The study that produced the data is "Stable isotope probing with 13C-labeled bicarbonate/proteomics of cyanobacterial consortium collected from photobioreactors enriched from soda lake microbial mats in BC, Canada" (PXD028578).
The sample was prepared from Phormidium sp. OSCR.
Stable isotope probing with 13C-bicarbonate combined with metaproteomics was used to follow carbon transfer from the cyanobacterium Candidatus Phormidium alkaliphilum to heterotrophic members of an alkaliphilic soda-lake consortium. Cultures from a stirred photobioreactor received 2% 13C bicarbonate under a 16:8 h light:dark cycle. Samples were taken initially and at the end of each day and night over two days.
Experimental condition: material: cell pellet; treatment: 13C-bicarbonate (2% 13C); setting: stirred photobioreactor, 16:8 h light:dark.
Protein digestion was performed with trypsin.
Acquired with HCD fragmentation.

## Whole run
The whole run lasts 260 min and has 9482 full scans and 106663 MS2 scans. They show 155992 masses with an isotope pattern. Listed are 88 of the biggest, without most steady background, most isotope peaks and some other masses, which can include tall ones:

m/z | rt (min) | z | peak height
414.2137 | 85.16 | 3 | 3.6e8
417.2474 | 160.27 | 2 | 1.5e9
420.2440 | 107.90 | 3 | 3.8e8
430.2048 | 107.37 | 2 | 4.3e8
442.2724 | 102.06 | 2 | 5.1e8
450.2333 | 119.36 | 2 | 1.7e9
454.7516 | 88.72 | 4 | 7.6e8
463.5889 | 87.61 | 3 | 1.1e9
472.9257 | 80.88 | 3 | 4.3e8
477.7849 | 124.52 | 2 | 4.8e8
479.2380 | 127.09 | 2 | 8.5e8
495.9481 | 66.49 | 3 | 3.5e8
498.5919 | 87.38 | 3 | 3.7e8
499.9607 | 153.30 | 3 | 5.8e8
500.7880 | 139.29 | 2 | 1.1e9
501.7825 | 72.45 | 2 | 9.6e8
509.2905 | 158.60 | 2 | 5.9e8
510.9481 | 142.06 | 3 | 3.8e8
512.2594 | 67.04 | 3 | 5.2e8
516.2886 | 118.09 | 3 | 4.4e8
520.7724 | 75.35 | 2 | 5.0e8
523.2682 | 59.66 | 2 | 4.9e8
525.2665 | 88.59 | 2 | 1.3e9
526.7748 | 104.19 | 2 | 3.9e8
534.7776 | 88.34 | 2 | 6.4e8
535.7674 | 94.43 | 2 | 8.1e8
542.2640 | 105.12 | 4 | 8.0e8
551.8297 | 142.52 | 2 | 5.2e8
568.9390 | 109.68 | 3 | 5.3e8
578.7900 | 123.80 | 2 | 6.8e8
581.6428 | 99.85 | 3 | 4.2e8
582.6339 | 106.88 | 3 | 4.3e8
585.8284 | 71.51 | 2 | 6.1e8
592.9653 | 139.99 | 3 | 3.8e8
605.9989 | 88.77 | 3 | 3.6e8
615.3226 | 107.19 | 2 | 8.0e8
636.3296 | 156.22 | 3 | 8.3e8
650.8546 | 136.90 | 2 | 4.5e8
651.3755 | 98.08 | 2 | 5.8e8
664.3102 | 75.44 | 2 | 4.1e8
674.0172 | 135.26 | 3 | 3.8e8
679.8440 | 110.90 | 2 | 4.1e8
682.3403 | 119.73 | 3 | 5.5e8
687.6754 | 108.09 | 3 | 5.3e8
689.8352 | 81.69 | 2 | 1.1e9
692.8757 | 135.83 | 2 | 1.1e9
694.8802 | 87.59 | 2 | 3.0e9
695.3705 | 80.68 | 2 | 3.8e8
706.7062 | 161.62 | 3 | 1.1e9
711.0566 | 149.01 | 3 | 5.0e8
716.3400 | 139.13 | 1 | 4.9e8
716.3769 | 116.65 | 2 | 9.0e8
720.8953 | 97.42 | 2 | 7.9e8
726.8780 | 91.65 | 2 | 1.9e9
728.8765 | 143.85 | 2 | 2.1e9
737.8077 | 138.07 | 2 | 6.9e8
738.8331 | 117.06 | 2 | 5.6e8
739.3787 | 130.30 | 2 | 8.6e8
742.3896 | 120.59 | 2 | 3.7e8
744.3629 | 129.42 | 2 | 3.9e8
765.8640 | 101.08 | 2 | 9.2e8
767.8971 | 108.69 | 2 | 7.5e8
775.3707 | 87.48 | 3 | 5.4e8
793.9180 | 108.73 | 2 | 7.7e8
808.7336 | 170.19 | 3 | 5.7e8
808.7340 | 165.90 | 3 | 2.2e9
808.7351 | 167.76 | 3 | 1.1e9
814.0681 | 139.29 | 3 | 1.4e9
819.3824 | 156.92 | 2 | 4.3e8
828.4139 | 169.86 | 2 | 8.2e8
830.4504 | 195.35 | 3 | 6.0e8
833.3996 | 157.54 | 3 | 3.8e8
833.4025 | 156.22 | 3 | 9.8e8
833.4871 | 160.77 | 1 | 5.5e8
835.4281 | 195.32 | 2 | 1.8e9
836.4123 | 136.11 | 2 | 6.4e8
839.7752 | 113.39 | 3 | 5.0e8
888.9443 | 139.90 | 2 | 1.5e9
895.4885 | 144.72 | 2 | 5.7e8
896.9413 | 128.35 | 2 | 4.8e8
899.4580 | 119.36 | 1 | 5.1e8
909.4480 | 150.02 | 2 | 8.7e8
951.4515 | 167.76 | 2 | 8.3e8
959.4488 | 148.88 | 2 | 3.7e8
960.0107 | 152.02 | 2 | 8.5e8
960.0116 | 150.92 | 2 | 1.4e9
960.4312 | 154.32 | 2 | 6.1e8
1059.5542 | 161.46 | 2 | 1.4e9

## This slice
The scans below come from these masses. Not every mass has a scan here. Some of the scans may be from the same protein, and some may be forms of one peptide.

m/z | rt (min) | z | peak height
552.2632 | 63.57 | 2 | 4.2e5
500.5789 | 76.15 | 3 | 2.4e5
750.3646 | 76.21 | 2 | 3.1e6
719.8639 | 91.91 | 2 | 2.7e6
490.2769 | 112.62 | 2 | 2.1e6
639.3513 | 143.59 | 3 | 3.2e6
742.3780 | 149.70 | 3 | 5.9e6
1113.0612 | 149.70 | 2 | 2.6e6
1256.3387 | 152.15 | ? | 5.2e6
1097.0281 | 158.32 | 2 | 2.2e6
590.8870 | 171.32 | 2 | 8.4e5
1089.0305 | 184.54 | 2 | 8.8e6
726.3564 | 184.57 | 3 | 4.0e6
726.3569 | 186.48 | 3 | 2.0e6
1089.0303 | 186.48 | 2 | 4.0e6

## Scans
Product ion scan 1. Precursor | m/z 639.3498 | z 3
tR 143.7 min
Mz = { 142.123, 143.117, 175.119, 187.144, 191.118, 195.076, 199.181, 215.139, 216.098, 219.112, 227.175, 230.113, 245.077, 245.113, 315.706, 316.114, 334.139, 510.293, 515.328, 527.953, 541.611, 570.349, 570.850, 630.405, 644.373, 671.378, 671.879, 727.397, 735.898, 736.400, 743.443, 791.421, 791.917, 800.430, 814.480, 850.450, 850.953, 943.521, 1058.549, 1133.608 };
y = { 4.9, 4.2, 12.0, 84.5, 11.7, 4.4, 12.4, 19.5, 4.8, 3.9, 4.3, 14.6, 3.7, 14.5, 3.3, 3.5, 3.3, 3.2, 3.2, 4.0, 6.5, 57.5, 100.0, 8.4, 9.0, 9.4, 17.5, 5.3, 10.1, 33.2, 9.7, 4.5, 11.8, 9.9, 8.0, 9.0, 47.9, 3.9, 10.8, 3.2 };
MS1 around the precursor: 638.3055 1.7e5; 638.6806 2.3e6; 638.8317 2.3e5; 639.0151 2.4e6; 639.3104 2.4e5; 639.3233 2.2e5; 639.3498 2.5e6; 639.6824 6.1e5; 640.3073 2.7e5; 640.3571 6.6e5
Peaks accounted for:
175.119	y1 +R
630.405	y5
315.706	y5^2
570.349	y10^2
671.378	y12^2 +SD
735.898	y13^2 +E
850.450	y15^2 +TQ
215.139	b2 +TI
791.421	y14-NH3^2
187.144	a2
510.293	int(PAILD)
570.850	y10^2 isotope
671.879	y12^2 isotope
736.400	y13^2 isotope
791.917	y14-NH3^2 isotope
850.953	y15^2 isotope
Suggested sequence: TITQESDPAILDLVSRR at M+2
Chance of being right: 0.85

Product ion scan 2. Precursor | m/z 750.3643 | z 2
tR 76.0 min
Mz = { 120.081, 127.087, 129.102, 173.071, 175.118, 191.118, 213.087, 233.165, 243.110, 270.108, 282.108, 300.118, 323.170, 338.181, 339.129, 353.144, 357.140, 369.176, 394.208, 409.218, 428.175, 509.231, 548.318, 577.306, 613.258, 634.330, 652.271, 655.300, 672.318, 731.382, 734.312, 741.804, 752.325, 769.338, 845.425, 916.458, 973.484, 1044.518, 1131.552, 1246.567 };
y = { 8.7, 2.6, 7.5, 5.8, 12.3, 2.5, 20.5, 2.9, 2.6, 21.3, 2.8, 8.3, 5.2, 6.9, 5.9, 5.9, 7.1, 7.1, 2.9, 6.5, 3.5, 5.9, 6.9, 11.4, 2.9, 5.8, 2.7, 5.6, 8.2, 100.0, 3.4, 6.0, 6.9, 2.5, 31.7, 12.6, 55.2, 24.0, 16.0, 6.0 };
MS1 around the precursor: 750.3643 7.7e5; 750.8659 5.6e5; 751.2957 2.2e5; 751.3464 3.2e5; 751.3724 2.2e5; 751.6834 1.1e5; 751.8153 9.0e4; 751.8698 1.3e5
Peaks accounted for:
175.118	y1 +R
338.181	y2 +Y
409.218	y3 +A
577.306	y5 +PA
634.330	y6 +G
731.382	y7 +P
845.425	y8 +N
916.458	y9 +A
973.484	y10 +G
1044.518	y11 +A
1131.552	y12 +S
1246.567	y13 +D
672.318	y14^2 +P
369.176	b4
655.300	b8
769.338	b9 +N
509.231	b6-H2O
752.325	b9-NH3
129.102	a2
213.087	int(PD)
243.110	int(GAN)
270.108	int(GPD)
282.108	int(PDS-H2O)
300.118	int(PDS)
323.170	int(PGPA)
357.140	int(GPDS)
394.208	int(PGPAA)
428.175	int(PDSAG)
Suggested sequence: VGPDSAGANPGPAAYR
Chance of being right: 0.99

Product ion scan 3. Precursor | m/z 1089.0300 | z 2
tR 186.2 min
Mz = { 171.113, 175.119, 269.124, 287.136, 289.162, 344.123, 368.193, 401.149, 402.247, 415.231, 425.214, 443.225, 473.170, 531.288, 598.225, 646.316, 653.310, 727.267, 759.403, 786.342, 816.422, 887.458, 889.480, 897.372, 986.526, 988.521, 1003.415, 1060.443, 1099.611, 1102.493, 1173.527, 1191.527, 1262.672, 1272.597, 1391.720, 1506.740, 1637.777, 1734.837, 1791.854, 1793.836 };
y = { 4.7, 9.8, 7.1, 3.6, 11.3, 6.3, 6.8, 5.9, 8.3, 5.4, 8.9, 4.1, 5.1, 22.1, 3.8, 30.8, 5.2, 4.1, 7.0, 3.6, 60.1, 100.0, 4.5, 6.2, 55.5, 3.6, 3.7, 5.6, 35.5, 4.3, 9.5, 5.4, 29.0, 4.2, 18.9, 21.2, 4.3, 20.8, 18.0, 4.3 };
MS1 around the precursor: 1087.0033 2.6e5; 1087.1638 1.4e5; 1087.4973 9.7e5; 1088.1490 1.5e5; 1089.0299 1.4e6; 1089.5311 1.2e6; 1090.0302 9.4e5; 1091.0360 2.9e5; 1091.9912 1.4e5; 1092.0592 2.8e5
Peaks accounted for:
175.119	y1 +R
289.162	y2 +N
402.247	y3 +I
531.288	y4 +E
646.316	y5 +D
759.403	y6 +I
816.422	y7 +G
887.458	y8 +A
986.526	y9 +V
1099.611	y10 +L
1262.672	y11 +Y
1391.720	y12 +E
1506.740	y13 +D
1637.777	y14 +M
1734.837	y15 +P
1791.854	y16 +G
171.113	b2 +VA
443.225	b6
786.342	b9 +PMD
1191.527	b12 +EYL
368.193	b5-H2O
425.214	b6-H2O
653.310	b8-H2O
897.372	b10-H2O
1060.443	b11-H2O
1173.527	b12-H2O
1272.597	b13-H2O
415.231	a6
287.136	int(AGGT)
401.149	int(GPMD)
473.170	int(PMDE)
Suggested sequence: VAGGTGPMDEYLVAGIDEINR
Chance of being right: 0.99

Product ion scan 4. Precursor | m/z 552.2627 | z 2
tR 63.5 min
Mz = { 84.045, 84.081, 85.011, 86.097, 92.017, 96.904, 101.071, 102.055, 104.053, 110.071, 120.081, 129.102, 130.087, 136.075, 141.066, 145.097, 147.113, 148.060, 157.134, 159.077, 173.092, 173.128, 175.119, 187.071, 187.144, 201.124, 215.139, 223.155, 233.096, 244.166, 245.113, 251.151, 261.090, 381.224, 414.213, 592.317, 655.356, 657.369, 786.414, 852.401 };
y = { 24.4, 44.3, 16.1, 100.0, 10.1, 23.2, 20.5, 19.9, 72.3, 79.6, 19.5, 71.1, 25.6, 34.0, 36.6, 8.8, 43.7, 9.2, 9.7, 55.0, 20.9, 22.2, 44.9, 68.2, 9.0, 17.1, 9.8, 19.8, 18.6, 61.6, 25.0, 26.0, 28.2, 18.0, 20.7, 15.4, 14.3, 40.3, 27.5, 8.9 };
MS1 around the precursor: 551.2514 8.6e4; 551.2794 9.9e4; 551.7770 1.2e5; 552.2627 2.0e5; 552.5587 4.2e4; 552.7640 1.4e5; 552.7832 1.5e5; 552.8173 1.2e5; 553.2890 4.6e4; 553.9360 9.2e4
Peaks accounted for:
147.113	y1 +K
244.166	y2 +P
381.224	y3 +H
657.369	y5 +YL
786.414	y6 +E
187.071	b2 +GE
129.102	y1-H2O
130.087	y1-NH3
159.077	a2
223.155	int(LH-CO)
233.096	int(EM-CO)
251.151	int(LH)
261.090	int(EM)
414.213	int(YLH)
84.045	immonium E-H2O
84.081	immonium K-NH3
86.097	immonium L/I
102.055	immonium E
104.053	immonium M
110.071	immonium H
136.075	immonium Y
Suggested sequence: GEMEYLHPK
Chance of being right: 0.99

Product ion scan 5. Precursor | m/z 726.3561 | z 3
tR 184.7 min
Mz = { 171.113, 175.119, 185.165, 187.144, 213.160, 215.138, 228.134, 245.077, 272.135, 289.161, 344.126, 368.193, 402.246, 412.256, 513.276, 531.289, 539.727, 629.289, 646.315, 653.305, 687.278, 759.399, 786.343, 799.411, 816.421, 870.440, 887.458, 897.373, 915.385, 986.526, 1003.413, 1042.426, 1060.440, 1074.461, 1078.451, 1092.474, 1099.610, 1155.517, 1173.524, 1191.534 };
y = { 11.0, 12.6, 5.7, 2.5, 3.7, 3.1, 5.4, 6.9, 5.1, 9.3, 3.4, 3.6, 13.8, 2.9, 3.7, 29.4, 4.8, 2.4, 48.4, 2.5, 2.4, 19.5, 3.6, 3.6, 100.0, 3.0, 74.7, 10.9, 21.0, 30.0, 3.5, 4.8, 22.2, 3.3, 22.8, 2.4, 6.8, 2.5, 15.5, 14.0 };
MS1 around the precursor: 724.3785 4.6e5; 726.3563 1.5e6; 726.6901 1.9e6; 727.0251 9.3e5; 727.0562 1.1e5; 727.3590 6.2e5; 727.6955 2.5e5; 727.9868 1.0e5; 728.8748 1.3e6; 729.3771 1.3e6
The same neutral mass as scan 3, at another charge. Recurring here: scan 3's y3, y4, y5, y6, y7, y8, y9 and y10.
Peaks accounted for:
175.119	y1 +R
289.161	y2 +N
402.246	y3 +I
531.289	y4 +E
646.315	y5 +D
759.399	y6 +I
816.421	y7 +G
887.458	y8 +A
986.526	y9 +V
1099.610	y10 +L
171.113	b2 +VA
228.134	b3 +G
786.343	b9
915.385	b10 +E
1078.451	b11 +Y
1191.534	b12 +L
272.135	y2-NH3
513.276	y4-H2O
629.289	y5-NH3
368.193	b5-H2O
653.305	b8-H2O
897.373	b10-H2O
1060.440	b11-H2O
1173.524	b12-H2O
185.165	int(LV-CO)
213.160	int(LV)
245.077	int(DE)
344.126	int(PMD)
Suggested sequence: VAGGTGPMDEYLVAGIDEINR
Chance of being right: 0.99

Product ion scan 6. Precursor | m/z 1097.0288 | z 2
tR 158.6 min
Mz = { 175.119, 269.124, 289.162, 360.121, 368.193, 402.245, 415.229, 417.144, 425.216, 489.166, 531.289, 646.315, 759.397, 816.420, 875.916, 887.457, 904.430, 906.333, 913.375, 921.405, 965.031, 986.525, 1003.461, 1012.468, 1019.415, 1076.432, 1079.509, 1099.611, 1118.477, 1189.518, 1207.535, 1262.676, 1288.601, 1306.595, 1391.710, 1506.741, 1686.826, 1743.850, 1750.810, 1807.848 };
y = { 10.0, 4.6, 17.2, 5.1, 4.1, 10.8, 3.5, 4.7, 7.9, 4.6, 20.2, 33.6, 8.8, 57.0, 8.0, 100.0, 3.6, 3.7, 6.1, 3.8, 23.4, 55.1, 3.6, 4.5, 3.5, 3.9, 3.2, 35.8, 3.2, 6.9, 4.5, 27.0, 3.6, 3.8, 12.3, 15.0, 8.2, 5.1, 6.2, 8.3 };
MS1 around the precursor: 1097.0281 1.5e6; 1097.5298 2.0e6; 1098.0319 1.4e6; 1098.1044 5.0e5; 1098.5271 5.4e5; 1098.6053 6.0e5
Against scan 5, the neutral mass is about 16.00 Da heavier. Shared peaks include that scan's y3, y4, y5, y6, y7, y8, y9 and y10. Moved by the same mass: that scan's b12 to 1207.535.
Peaks accounted for:
175.119	y1 +R
289.162	y2 +N
402.245	y3 +I
531.289	y4 +E
646.315	y5 +D
759.397	y6 +I
816.420	y7 +G
887.457	y8 +A
986.525	y9 +V
1099.611	y10 +L
1262.676	y11 +Y
1391.710	y12 +E
1506.741	y13 +D
875.916	y15^2 +PM(+15.99)
1807.848	y16 +G
904.430	y16^2
1207.535	b12
1306.595	b13 +V
1686.826	y15-CH4SO
1743.850	y16-CH4SO
1003.461	y19-NH3^2
368.193	b5-H2O
425.216	b6-H2O
913.375	b10-H2O
1076.432	b11-H2O
1189.518	b12-H2O
360.121	int(PM(+15.99)D)
417.144	int(GPM(+15.99)D)
489.166	int(PM(+15.99)DE)
Suggested sequence: VAGGTGPM(+15.99)DEYLVAGIDEINR
Chance of being right: 0.99

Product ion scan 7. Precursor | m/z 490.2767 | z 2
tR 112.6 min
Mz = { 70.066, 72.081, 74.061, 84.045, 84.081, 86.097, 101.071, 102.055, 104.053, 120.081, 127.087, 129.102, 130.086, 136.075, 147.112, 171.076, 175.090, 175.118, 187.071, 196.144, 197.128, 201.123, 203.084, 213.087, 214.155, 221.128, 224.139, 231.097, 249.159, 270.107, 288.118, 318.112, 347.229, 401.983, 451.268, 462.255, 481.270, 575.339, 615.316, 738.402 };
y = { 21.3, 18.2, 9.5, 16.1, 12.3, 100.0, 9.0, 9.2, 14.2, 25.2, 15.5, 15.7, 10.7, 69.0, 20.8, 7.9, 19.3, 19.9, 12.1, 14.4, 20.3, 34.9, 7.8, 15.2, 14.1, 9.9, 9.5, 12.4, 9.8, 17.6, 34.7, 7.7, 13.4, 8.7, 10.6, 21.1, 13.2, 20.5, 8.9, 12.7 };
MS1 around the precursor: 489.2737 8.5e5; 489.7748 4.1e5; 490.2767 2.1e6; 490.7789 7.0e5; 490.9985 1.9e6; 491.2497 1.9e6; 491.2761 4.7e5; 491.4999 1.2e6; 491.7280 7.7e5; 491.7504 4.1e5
Peaks accounted for:
147.112	y1 +K
347.229	y3 +SL
462.255	y4 +D
575.339	y5 +L
738.402	y6 +Y
129.102	y1-H2O
130.086	y1-NH3
224.139	b2-H2O
615.316	b5-H2O
101.071	a1
214.155	a2
481.270	parent-H2O^2
201.123	int(SL)
84.045	immonium Q-NH3
84.081	immonium K-NH3
86.097	immonium L/I
136.075	immonium Y
Suggested sequence: QLYLDSLK
Chance of being right: 0.99

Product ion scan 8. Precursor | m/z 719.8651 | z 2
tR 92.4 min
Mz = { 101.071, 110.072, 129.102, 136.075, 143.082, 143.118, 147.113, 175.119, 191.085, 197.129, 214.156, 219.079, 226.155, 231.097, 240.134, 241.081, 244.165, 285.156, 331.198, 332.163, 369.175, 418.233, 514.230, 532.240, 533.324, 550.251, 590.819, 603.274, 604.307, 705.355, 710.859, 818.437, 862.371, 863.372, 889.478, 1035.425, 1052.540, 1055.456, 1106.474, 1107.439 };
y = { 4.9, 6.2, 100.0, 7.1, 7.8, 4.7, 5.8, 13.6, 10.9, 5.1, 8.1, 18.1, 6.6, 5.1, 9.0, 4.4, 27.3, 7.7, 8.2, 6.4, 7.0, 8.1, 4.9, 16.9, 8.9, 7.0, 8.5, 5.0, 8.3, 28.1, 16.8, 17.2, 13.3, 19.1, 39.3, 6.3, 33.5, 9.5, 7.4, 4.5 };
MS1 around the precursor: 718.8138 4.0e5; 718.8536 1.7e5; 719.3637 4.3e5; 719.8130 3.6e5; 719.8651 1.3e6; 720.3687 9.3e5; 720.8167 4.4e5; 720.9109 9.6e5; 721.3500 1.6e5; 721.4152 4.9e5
Peaks accounted for:
147.113	y1 +K
244.165	y2 +P
331.198	y3 +S
418.233	y4 +S
604.307	y5 +W
705.355	y6 +T
818.437	y7 +I
889.478	y8 +A
1052.540	y9 +Y
590.819	y10^2 +K
550.251	b4
129.102	y1-H2O
226.155	y2-H2O
241.081	b2-H2O
369.175	b3-H2O
532.240	b4-H2O
603.274	b5-H2O
231.097	a2
710.859	parent-H2O^2
136.075	immonium Y
Suggested sequence: EEKYAITWSSPK
Chance of being right: 0.99

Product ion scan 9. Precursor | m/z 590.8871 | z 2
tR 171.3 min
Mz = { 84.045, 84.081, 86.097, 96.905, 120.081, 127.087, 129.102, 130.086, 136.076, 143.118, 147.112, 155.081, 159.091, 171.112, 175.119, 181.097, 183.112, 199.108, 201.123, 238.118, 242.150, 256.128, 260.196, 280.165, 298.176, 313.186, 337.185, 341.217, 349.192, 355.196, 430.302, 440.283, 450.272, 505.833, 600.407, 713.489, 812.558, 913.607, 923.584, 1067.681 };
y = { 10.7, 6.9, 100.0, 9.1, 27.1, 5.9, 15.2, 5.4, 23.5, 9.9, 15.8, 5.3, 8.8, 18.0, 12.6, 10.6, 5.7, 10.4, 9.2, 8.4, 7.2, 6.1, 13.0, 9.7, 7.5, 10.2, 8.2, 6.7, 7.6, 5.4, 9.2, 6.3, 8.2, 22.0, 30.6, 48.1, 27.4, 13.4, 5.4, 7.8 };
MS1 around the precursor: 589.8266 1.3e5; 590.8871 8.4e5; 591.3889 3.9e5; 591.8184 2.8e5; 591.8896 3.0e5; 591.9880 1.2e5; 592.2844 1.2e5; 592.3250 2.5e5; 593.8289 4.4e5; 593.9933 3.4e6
Peaks accounted for:
147.112	y1 +K
260.196	y2 +L
430.302	y4 +GI
600.407	y6 +GI
713.489	y7 +I
812.558	y8 +V
913.607	y9 +T
505.833	y10^2 +P
1067.681	y11 +G
171.112	b2 +IG
129.102	y1-H2O
130.086	y1-NH3
450.272	b5-H2O
143.118	a2
127.087	int(GP-CO)
155.081	int(GP)
181.097	int(PT-H2O)
183.112	int(TV-H2O)
199.108	int(PT)
201.123	int(TV)
238.118	int(GPT-H2O)
256.128	int(GPT)
280.165	int(PTV-H2O)
298.176	int(PTV)
341.217	int(IGIG)
355.196	int(GPTV)
84.081	immonium K-NH3
86.097	immonium L/I
Suggested sequence: IGPTVIGIGILK
Chance of being right: 0.99

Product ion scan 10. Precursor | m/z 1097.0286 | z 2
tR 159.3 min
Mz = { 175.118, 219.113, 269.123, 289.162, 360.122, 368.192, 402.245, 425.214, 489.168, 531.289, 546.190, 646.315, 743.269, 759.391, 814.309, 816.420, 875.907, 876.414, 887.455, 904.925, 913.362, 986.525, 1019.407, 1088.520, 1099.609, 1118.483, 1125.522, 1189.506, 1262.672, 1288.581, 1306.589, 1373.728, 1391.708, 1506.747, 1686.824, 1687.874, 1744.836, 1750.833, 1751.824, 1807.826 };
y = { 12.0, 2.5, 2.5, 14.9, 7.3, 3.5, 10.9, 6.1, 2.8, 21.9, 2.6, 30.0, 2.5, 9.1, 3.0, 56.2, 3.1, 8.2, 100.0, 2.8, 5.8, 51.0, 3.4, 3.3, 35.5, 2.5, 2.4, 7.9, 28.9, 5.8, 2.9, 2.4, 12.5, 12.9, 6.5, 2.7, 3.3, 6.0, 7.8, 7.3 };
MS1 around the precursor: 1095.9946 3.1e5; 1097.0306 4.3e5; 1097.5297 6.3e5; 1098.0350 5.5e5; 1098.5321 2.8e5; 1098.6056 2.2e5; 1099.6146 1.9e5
Same precursor as scan 6. Shared peaks include scan 6's y6, y7, y8, y9, y10, y11, y12 and y13.
Peaks accounted for:
175.118	y1 +R
289.162	y2 +N
402.245	y3 +I
531.289	y4 +E
646.315	y5 +D
759.391	y6 +I
816.420	y7 +G
887.455	y8 +A
986.525	y9 +V
1099.609	y10 +L
1262.672	y11 +Y
1391.708	y12 +E
1506.747	y13 +D
1750.833	y15 +PM(+15.99)
1306.589	b13
1686.824	y15-CH4SO
368.192	b5-H2O
425.214	b6-H2O
913.362	b10-H2O
1189.506	b12-H2O
1288.581	b13-H2O
1088.520	parent-NH3^2
360.122	int(PM(+15.99)D)
489.168	int(PM(+15.99)DE)
1751.824	y15 isotope
Suggested sequence: VAGGTGPM(+15.99)DEYLVAGIDEINR
Chance of being right: 0.99

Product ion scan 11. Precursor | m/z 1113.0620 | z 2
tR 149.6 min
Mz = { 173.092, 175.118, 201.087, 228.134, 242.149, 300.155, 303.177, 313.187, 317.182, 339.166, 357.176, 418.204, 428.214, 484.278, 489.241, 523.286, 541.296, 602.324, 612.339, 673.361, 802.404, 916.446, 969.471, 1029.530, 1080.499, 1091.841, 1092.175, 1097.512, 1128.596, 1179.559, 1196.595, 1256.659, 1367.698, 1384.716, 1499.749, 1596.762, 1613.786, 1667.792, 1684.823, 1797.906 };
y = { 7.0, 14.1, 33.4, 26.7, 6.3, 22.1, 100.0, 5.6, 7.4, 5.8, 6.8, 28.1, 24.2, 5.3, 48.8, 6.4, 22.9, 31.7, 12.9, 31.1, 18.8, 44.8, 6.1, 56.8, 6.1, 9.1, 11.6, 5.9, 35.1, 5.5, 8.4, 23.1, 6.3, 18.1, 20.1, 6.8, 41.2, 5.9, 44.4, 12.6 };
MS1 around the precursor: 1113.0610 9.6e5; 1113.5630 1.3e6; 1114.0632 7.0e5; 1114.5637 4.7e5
Peaks accounted for:
1128.596	y10
1256.659	y11 +Q
1384.716	y12 +Q
1499.749	y13 +D
1613.786	y14 +N
1684.823	y15 +A
1797.906	y16 +L
201.087	b2 +AE
300.155	b3 +V
428.214	b4 +Q
541.296	b5 +L
612.339	b6 +A
969.471	b9 +NDQ
1097.512	b10 +Q
1367.698	y12-NH3
1596.762	y14-NH3
1667.792	y15-NH3
523.286	b5-H2O
1080.499	b10-NH3
173.092	a2
228.134	int(VQ)
242.149	int(QL)
313.187	int(QLA)
339.166	int(EVQ-H2O)
357.176	int(EVQ)
Suggested sequence: AEVQLANDQQILNEALAEQQ
Chance of being right: 0.90

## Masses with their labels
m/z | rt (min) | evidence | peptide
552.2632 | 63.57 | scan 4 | GEMEYLHPK
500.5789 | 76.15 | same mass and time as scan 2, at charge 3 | VGPDSAGANPGPAAYR
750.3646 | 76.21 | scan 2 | VGPDSAGANPGPAAYR
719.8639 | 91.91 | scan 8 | EEKYAITWSSPK
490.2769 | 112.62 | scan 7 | QLYLDSLK
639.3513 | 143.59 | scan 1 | TITQESDPAILDLVSRR at M+2
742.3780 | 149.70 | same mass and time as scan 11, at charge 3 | AEVQLANDQQILNEALAEQQ
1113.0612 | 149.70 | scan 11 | AEVQLANDQQILNEALAEQQ
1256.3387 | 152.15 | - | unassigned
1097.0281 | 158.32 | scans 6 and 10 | VAGGTGPM(+15.99)DEYLVAGIDEINR
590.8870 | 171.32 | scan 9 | IGPTVIGIGILK
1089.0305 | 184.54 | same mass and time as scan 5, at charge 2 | VAGGTGPMDEYLVAGIDEINR
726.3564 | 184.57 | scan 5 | VAGGTGPMDEYLVAGIDEINR
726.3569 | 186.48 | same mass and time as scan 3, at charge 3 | VAGGTGPMDEYLVAGIDEINR
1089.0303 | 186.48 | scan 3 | VAGGTGPMDEYLVAGIDEINR